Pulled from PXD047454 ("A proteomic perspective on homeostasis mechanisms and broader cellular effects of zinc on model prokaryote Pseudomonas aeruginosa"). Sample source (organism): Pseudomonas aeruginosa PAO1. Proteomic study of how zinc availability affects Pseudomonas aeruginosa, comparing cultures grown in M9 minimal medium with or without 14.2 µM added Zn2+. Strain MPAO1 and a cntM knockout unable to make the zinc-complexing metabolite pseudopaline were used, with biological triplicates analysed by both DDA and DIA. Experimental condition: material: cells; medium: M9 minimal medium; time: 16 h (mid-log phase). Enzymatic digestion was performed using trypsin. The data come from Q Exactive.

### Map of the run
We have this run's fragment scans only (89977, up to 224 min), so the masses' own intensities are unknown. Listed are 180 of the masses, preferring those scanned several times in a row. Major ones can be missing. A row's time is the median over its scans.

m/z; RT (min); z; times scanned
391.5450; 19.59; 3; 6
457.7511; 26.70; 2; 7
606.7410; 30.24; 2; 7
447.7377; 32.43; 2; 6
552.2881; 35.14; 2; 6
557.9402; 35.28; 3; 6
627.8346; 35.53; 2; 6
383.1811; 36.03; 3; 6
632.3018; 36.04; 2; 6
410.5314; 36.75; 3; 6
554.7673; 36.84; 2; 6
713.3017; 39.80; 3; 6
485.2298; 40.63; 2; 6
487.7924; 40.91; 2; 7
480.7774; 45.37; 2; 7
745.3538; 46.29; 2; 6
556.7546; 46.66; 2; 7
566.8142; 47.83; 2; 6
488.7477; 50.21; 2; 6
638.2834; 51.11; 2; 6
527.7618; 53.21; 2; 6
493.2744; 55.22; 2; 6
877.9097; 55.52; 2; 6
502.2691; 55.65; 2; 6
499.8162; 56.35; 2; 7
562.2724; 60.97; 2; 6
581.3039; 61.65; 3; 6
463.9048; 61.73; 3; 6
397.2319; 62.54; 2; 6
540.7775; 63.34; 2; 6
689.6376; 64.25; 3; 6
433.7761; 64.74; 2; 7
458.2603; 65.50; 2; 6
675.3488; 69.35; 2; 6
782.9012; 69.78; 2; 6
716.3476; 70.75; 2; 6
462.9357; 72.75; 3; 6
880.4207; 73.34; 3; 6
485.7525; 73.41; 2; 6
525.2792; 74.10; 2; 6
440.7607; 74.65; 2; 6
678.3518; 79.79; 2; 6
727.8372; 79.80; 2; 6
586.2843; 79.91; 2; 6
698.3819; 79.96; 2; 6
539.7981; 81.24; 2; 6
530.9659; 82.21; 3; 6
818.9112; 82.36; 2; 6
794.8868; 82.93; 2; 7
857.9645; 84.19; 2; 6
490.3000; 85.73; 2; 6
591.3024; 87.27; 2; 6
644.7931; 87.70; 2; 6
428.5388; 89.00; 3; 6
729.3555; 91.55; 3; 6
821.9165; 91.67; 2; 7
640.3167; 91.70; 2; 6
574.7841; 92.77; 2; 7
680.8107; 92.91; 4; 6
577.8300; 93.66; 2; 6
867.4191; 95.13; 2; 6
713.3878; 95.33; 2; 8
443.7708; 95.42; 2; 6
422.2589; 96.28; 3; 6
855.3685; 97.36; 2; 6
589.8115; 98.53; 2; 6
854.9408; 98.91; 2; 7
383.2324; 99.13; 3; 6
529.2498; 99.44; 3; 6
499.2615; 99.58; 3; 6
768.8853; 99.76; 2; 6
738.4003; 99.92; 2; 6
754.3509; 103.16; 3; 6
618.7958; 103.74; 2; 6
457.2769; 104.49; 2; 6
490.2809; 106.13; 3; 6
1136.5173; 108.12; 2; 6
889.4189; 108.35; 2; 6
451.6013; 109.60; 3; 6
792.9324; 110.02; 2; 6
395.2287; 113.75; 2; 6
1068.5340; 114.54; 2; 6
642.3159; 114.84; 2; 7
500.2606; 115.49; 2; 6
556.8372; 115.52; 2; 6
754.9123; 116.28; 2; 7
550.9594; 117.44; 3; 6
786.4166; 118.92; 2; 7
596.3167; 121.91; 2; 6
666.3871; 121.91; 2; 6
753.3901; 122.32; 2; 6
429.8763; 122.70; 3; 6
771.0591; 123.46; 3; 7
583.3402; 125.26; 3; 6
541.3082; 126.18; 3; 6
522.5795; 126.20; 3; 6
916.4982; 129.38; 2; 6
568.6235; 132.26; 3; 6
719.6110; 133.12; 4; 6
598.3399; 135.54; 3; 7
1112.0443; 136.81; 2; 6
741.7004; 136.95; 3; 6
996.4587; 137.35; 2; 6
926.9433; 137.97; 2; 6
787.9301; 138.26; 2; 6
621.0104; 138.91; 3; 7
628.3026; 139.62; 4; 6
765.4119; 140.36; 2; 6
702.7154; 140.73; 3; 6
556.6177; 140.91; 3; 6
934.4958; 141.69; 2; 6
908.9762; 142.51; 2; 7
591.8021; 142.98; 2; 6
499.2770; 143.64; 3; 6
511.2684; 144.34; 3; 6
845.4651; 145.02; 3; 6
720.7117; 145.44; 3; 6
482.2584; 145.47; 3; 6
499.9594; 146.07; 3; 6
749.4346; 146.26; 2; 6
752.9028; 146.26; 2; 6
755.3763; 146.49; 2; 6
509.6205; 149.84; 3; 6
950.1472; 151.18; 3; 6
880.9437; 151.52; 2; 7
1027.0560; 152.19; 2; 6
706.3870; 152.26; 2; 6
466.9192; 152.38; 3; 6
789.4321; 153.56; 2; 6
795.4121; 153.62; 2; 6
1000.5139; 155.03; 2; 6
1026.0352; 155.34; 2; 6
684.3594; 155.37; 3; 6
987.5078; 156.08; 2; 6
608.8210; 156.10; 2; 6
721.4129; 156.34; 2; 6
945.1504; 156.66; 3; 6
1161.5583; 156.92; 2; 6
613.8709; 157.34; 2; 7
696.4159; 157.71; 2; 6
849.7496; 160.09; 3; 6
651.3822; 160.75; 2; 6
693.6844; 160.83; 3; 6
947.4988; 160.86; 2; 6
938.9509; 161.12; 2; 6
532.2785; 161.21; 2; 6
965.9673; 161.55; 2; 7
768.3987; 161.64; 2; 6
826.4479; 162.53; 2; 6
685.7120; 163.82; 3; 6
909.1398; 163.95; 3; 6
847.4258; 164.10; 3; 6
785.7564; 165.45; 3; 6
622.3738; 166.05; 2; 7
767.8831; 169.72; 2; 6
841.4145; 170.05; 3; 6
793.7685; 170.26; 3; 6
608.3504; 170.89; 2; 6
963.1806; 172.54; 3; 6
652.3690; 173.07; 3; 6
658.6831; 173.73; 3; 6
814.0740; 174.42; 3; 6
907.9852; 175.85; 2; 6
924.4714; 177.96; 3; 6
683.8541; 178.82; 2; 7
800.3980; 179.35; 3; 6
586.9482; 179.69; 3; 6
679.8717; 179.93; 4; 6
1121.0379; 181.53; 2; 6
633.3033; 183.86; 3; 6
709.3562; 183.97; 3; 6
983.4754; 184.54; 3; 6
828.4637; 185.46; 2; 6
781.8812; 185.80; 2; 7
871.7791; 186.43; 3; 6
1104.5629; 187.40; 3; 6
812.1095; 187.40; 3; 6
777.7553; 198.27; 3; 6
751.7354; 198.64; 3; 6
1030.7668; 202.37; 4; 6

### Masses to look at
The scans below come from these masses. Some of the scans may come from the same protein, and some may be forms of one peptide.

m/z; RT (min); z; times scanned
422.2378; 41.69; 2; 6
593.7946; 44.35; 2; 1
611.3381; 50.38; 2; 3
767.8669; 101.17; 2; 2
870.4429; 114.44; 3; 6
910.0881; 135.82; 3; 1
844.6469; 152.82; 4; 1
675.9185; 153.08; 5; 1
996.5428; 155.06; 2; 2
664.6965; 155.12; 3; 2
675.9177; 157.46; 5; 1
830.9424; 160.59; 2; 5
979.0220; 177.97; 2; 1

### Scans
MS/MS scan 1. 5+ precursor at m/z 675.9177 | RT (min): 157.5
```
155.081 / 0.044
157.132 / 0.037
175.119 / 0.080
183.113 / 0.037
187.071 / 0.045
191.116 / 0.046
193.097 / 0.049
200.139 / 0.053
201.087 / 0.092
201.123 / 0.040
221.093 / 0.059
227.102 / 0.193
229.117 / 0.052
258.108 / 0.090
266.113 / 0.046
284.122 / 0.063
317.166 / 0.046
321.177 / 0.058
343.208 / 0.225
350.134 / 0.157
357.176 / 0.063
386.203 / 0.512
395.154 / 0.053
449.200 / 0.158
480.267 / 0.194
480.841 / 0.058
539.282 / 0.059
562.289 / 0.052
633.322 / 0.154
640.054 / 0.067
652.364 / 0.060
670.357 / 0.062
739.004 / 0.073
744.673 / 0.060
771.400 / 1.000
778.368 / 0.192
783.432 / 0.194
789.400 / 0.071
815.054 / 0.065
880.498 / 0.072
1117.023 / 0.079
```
Best candidate: IGYEVAEGPEVEDDYHNFEALNIPGHHPAR - 0.60
From: Phenylalanine--tRNA ligase alpha subunit (pheS, Q9I0A3), if the peptide is right
Annotated peaks:
  771.400 y7
  386.203 y7^2+
  343.208 y3
  480.267 y4
  227.102 int PE
  449.200 int GYEV
  350.134 int GYE
  633.322 b6
  201.087 int AE
  258.108 int AEG
  175.119 y1
  357.176 int VAEG
  284.122 int EGP
  744.673 y19^3+
  221.093 int GY
  229.117 int EV
  562.289 b5
  193.097 int GY-CO
  266.113 int EGP-H2O
  187.071 int EG
  155.081 int GP
  201.123 int EV-CO

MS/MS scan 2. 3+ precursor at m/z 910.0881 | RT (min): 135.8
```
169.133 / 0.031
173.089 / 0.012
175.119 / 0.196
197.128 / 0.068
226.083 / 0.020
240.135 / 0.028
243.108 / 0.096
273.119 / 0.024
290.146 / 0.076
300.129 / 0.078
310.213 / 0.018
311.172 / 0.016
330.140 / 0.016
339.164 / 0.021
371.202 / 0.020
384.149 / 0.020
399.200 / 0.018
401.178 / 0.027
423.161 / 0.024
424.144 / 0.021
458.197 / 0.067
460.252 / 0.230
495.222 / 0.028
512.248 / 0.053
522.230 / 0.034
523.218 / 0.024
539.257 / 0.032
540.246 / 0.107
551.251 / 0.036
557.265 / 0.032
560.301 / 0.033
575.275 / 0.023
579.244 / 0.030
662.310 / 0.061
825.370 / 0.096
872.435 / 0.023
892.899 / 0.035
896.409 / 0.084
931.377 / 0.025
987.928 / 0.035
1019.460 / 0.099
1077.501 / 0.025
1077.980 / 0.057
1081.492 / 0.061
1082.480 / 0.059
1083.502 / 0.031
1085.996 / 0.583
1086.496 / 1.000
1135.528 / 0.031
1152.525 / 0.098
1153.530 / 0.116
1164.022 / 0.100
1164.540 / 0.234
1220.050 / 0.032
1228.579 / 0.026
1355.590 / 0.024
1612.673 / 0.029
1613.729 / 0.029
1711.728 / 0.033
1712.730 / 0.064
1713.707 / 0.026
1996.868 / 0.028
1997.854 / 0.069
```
Best candidate: QGGSQVWAQDEASC[Carbamidomethyl]VIYGM[Oxidation]PMAVVK isolated at M+1 - 0.35; else QGGSQVWAQDEASC[Carbamidomethyl]VIYGMPM[Oxidation]AVVK isolated at M+1 - 0.20
These differ only in where the modification sits.
From: Protein-glutamate methylesterase/protein-glutamine glutaminase 1 (cheB1, O87125), if the peptide is right
Annotated peaks (top candidate):
  1086.496 y19^2+ M+1
  1085.996 y19^2+
  243.108 b3
  458.197 b5
  557.265 b6
  539.257 b6-H2O
  1135.528 y20^2+
  273.119 int GSQ
  226.083 b3-NH3
  330.140 b4

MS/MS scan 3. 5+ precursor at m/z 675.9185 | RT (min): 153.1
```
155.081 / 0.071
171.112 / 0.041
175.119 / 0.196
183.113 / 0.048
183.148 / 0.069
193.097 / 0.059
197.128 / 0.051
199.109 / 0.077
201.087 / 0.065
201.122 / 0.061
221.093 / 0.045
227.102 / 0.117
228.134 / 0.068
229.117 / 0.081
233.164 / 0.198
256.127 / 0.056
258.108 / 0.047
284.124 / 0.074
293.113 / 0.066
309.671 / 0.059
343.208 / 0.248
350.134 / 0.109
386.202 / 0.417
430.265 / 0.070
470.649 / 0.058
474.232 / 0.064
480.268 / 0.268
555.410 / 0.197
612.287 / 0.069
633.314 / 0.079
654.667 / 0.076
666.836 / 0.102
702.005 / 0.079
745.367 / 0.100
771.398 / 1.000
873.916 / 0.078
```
Best candidate: IGYEVAEGPEVEDDYHNFEALNIPGHHPAR - 0.60
From: Phenylalanine--tRNA ligase alpha subunit (pheS, Q9I0A3), if the peptide is right
Annotated peaks:
  771.398 y7
  386.202 y7^2+
  480.268 y4
  343.208 y3
  175.119 y1
  227.102 int PE
  350.134 int GYE
  229.117 int EV
  633.314 b6
  199.109 int PE-CO
  284.124 int EGP
  155.081 int GP
  228.134 int LN
  293.113 int YE
  201.087 int AE
  201.122 int EV-CO
  193.097 int GY-CO
  258.108 int AEG
  221.093 int GY
  171.112 b2

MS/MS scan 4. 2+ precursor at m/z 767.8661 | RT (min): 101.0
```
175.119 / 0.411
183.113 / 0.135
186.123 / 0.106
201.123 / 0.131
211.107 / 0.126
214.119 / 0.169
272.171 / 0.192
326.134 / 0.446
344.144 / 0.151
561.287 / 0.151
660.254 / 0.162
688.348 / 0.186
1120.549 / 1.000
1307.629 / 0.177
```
Best candidate: EVDAPTYAQAWQR - 0.90
From: GNAT family N-acetyltransferase (PA5003, Q9HUG2)
Annotated peaks:
  1120.549 y9
  326.134 b3-H2O
  175.119 y1
  688.348 y5
  344.144 b3
  201.123 a2
  211.107 b2-H2O

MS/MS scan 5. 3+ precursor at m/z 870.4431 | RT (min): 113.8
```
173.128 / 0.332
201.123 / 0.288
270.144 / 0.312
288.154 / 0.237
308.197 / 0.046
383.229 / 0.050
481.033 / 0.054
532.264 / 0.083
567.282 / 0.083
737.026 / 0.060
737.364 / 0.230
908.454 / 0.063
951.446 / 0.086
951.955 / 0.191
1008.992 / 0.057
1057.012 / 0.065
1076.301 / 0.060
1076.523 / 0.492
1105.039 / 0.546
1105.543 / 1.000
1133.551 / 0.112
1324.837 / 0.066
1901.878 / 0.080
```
Best candidate: SISLPPLPSATSSSHAPASSSSVGASAR - 0.60
From: Protein-glutamate methylesterase/protein-glutamine glutaminase 1 (cheB1, O87125), if the peptide is right
Annotated peaks:
  1105.543 y24^2+ M+1
  1105.039 y24^2+
  1076.523 y12
  173.128 a2
  270.144 b3-H2O
  201.123 b2
  288.154 b3
  951.955 y21^2+ M+1
  951.446 y21^2+
  1901.878 y21
  383.229 b4-H2O
  308.197 int LPP

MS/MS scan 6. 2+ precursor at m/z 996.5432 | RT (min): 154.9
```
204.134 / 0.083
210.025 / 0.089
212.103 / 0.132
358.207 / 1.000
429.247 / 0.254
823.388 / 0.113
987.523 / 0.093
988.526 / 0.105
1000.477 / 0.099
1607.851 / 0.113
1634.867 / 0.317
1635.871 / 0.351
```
Best candidate: EAEDGDILRPGLALLAPGGK - 0.60
From: Protein-glutamate methylesterase/protein-glutamine glutaminase 1 (cheB1, O87125), if the peptide is right
Annotated peaks:
  358.207 y4
  1635.871 b16 M+1
  1634.867 b16
  429.247 y5
  212.103 int PGG
  987.523 precursor-H2O^2+
  204.134 y2

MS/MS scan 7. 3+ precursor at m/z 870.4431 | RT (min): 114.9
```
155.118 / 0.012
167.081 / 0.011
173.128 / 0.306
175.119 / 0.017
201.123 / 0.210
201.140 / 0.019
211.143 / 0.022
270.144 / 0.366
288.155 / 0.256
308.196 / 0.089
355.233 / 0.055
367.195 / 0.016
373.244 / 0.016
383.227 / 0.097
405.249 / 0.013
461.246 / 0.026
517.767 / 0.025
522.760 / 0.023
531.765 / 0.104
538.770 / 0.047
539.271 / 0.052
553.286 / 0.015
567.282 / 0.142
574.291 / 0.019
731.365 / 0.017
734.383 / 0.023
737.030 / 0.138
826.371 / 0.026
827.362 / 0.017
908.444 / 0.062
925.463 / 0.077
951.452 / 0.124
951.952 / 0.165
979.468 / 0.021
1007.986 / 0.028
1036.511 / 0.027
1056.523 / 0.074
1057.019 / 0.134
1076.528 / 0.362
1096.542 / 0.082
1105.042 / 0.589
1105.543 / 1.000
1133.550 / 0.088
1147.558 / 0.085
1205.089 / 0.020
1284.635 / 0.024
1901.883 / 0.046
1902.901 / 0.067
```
Best candidate: SISLPPLPSATSSSHAPASSSSVGASAR - 0.99
From: Protein-glutamate methylesterase/protein-glutamine glutaminase 1 (cheB1, O87125)
Annotated peaks:
  1105.543 y24^2+ M+1
  1105.042 y24^2+
  270.144 b3-H2O
  1076.528 y12
  173.128 a2
  288.155 b3
  201.123 b2
  951.952 y21^2+ M+1
  1057.019 y23^2+ M+1
  951.452 y21^2+
  383.227 b4-H2O
  308.196 int LPP
  1147.558 y13
  1096.542 y24-NH3^2+
  1056.523 y23^2+
  1902.901 y21 M+1
  908.444 y10
  539.271 y12^2+ M+1
  538.770 y12^2+
  1901.883 y21
  1007.986 y22^2+
  461.246 y5
  1284.635 y14
  734.383 y8
  211.143 int LP
  979.468 y11
  1205.089 y26^2+
  574.291 y13^2+
  175.119 y1
  405.249 int PPLP

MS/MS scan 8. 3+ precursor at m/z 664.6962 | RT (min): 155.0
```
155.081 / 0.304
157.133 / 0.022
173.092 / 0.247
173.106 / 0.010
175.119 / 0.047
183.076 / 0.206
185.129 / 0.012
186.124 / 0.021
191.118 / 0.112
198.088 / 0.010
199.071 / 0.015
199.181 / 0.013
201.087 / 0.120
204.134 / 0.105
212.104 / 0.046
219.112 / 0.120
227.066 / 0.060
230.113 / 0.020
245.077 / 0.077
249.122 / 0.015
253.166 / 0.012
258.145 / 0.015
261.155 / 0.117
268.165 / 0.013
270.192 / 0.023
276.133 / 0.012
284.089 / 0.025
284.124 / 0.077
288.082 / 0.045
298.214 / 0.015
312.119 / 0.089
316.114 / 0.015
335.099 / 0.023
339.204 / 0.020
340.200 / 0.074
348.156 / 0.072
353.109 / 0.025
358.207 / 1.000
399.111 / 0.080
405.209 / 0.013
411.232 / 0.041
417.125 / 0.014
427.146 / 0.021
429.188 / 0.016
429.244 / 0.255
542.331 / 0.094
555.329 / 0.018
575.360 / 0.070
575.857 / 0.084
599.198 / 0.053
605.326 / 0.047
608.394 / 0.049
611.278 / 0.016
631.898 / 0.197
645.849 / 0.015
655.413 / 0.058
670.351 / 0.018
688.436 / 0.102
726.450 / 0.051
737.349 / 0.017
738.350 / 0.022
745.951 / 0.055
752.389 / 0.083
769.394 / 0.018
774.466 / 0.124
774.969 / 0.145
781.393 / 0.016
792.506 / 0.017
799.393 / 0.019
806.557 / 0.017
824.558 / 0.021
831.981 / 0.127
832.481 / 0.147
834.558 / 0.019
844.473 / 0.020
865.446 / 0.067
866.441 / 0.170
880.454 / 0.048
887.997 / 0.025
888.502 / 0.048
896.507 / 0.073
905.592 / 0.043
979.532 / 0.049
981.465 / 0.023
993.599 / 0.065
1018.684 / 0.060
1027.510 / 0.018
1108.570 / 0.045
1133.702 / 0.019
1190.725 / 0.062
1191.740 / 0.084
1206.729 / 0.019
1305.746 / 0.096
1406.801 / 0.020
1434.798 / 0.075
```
Best candidate: EAEDGDILRPGLALLAPGGK - 0.99
From: Protein-glutamate methylesterase/protein-glutamine glutaminase 1 (cheB1, O87125)
Annotated peaks:
  358.207 y4
  155.081 int PG
  429.244 y5
  173.092 a2
  183.076 b2-H2O
  631.898 y13^2+
  832.481 y17^2+ M+1
  774.969 y16^2+ M+1
  831.981 y17^2+
  774.466 y16^2+
  201.087 b2
  261.155 y3
  204.134 y2
  688.436 y14^2+
  542.331 y6
  312.119 b3-H2O
  575.857 y12^2+ M+1
  245.077 int ED
  340.200 y4-H2O
  896.507 y18^2+
  575.360 y12^2+
  993.599 y11
  227.066 int ED-H2O
  655.413 y7
  745.951 y15^2+
  599.198 b6-H2O
  726.450 y8
  888.502 y18-NH3^2+ M+1
  212.104 int PGG
  288.082 int DGD
  887.997 y18-NH3^2+
  270.192 int LR
  981.465 b9-H2O
  157.133 int LA-CO
  427.146 b4-H2O
  186.124 y2-H2O
  339.204 int PGLA
  298.214 int LAL
  316.114 int AED
  417.125 int EDGD
  268.165 int PGL
  185.129 int LA

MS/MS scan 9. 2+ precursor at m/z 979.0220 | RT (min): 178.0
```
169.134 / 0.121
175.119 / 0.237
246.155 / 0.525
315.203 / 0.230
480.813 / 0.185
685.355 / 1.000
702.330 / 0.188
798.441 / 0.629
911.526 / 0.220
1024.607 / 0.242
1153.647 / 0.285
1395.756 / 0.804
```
Best candidate: GLYDLGNAELILPVAGDAR - 0.90
From: GNAT family N-acetyltransferase (PA5003, Q9HUG2)
Annotated peaks:
  685.355 y7
  1395.756 y14
  798.441 y8
  246.155 y2
  1153.647 y11
  1024.607 y10
  175.119 y1
  911.526 y9

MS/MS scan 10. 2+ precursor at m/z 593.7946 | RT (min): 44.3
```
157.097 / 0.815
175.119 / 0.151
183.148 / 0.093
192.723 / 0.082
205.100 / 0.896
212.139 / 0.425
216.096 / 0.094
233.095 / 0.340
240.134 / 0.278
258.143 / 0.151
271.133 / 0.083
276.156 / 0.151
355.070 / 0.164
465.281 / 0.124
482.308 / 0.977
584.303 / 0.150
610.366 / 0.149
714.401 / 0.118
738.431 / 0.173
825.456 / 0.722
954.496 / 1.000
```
Best candidate: TMESQQPPIR - 0.90
From: Phenylalanine--tRNA ligase alpha subunit (pheS, Q9I0A3)
Annotated peaks:
  954.496 y8
  482.308 y4
  205.100 a2
  825.456 y7
  233.095 b2
  738.431 y6
  175.119 y1
  610.366 y5
  465.281 y4-NH3
  216.096 int SQ

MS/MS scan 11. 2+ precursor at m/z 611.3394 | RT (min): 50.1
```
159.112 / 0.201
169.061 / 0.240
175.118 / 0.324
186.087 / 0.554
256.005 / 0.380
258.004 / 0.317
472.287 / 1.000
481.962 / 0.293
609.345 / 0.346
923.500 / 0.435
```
Best candidate: GQLSGGLHPVTR - 0.90
From: Phenylalanine--tRNA ligase alpha subunit (pheS, Q9I0A3)
Annotated peaks:
  472.287 y4
  186.087 b2
  923.500 y9
  609.345 y5
  175.118 y1
  169.061 b2-NH3

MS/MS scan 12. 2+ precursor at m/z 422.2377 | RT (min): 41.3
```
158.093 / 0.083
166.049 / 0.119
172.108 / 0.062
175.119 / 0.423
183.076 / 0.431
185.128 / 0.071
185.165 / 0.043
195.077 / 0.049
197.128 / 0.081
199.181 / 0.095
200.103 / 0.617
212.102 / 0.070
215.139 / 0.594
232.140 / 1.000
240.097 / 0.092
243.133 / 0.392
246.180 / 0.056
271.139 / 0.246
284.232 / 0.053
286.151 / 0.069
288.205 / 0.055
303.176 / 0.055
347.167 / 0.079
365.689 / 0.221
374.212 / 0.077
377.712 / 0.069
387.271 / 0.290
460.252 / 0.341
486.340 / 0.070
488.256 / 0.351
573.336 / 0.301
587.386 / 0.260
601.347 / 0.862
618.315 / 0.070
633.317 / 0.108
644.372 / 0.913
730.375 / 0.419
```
Best candidate: AQAILDGR - 0.95
From: C4-dicarboxylate transport protein 1 (dctA1, Q9I713)
Annotated peaks:
  232.140 y2
  644.372 y6
  200.103 b2
  183.076 b2-NH3
  175.119 y1
  460.252 y4
  573.336 y5
  271.139 b3
  158.093 y1-NH3
  347.167 y3
  185.128 int AI
  377.712 y7-H2O^2+
  172.108 a2

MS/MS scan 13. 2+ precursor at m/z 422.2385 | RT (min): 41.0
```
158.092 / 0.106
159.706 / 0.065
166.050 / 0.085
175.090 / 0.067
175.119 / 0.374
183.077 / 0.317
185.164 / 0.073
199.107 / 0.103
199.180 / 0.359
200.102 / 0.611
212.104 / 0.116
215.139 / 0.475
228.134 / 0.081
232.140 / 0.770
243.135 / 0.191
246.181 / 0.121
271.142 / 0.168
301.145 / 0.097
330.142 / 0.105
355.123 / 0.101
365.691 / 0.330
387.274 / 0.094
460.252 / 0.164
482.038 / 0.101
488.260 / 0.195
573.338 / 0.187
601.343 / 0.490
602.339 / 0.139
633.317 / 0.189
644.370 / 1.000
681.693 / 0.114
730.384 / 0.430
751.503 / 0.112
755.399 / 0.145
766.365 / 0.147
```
Same precursor as scan 12 and at about the same time. The peaks in common include that scan's b2, b3, y1, y2, y4, y5 and y6.
Best candidate: AQAILDGR - 0.99
From: C4-dicarboxylate transport protein 1 (dctA1, Q9I713)
Annotated peaks:
  644.370 y6
  232.140 y2
  200.102 b2
  175.119 y1
  183.077 b2-NH3
  573.338 y5
  271.142 b3
  460.252 y4
  755.399 y7-NH3
  158.092 y1-NH3
  330.142 y3-NH3

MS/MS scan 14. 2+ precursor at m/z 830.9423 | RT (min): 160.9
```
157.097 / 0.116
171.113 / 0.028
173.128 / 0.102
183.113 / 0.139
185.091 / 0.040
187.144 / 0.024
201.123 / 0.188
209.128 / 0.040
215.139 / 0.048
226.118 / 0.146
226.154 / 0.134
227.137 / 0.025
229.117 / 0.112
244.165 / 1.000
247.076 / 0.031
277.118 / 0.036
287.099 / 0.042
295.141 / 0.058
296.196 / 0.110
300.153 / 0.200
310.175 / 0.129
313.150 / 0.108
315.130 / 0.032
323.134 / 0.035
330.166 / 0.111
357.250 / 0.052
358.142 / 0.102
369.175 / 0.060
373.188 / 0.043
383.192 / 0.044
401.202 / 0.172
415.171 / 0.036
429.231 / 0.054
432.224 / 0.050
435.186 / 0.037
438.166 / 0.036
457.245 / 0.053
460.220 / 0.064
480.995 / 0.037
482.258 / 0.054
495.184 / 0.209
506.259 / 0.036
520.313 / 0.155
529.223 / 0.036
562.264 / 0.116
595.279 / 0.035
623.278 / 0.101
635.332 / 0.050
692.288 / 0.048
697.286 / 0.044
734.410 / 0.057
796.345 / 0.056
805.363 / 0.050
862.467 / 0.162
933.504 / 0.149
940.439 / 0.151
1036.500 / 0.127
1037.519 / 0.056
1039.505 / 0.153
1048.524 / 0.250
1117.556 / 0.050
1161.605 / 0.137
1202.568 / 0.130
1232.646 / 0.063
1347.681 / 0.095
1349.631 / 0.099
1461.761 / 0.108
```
Best candidate: VTLDALDAGAVDYLPK - 0.99
From: Protein-glutamate methylesterase/protein-glutamine glutaminase 1 (cheB1, O87125)
Annotated peaks:
  244.165 y2
  1048.524 y10
  300.153 int LDA
  201.123 b2
  401.202 int TLDA
  862.467 y8
  520.313 y4
  933.504 y9
  183.113 b2-H2O
  1161.605 y11
  226.154 y2-H2O
  229.117 int LD
  330.166 int TLD
  296.196 b3-H2O
  173.128 a2
  1347.681 y13
  1232.646 y12
  734.410 y6
  429.231 b4
  482.258 b5-H2O
  357.250 y3
  635.332 y5
  215.139 int TL
  315.130 int DAGA
  171.113 int AV
  227.137 y2-NH3
  187.144 int TL-CO
Likely co-fragmented peptide: SPQFYVGTFEFDPK (2+), giving b2 185.091, b3 313.150, b4 460.220, y4 506.259, b5 623.278, y8 940.439, y9 1039.505, y10 1202.568, y11 1349.631

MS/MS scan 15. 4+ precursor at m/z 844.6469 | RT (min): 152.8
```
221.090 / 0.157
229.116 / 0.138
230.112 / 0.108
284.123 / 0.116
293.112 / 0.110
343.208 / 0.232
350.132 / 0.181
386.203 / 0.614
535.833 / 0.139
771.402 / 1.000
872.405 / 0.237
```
Best candidate: IGYEVAEGPEVEDDYHNFEALNIPGHHPAR - 0.60
From: Phenylalanine--tRNA ligase alpha subunit (pheS, Q9I0A3), if the peptide is right
Annotated peaks:
  771.402 y7
  386.203 y7^2+
  343.208 y3
  350.132 int GYE
  221.090 int GY
  229.116 int EV
  284.123 int EGP
  293.112 int YE

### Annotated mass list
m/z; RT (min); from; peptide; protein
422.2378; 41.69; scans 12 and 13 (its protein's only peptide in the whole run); AQAILDGR; dctA1 (rests on one peptide)
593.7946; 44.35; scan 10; TMESQQPPIR; pheS
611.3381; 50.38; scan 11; GQLSGGLHPVTR; pheS
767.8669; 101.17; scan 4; EVDAPTYAQAWQR; GNAT family N-acetyltransferase (Q9HUG2)
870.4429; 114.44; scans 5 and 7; SISLPPLPSATSSSHAPASSSSVGASAR; cheB1
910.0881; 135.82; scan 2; QGGSQVWAQDEASC[Carbamidomethyl]VIYGM[Oxidation]PMAVVK isolated at M+1 (only a guess); cheB1, if the peptide is right
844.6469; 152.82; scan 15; IGYEVAEGPEVEDDYHNFEALNIPGHHPAR (uncertain); pheS, if the peptide is right
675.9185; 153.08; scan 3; IGYEVAEGPEVEDDYHNFEALNIPGHHPAR (uncertain); pheS, if the peptide is right
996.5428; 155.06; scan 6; EAEDGDILRPGLALLAPGGK (uncertain); cheB1, if the peptide is right
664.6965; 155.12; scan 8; EAEDGDILRPGLALLAPGGK; cheB1
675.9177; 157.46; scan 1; IGYEVAEGPEVEDDYHNFEALNIPGHHPAR (uncertain); pheS, if the peptide is right
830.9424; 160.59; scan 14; VTLDALDAGAVDYLPK; cheB1
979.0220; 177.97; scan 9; GLYDLGNAELILPVAGDAR; GNAT family N-acetyltransferase (Q9HUG2)

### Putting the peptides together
- Scans 4 and 9: 2 peptides of GNAT family N-acetyltransferase (PA5003, Q9HUG2). These scans cover residues 15-27 and 86-104 of its 298 residues.
- Scans 7, 8 and 14: 3 peptides of Protein-glutamate methylesterase/protein-glutamine glutaminase 1 (cheB1, O87125). These scans cover residues 91-106, 136-163 and 242-261 of its 368 residues. Scans 2, 5 and 6 may belong here too.
- Scans 10 and 11: 2 peptides of Phenylalanine--tRNA ligase alpha subunit (pheS, Q9I0A3). These scans cover residues 100-111 and 177-186 of its 338 residues. Scans 1, 3 and 15 may belong here too.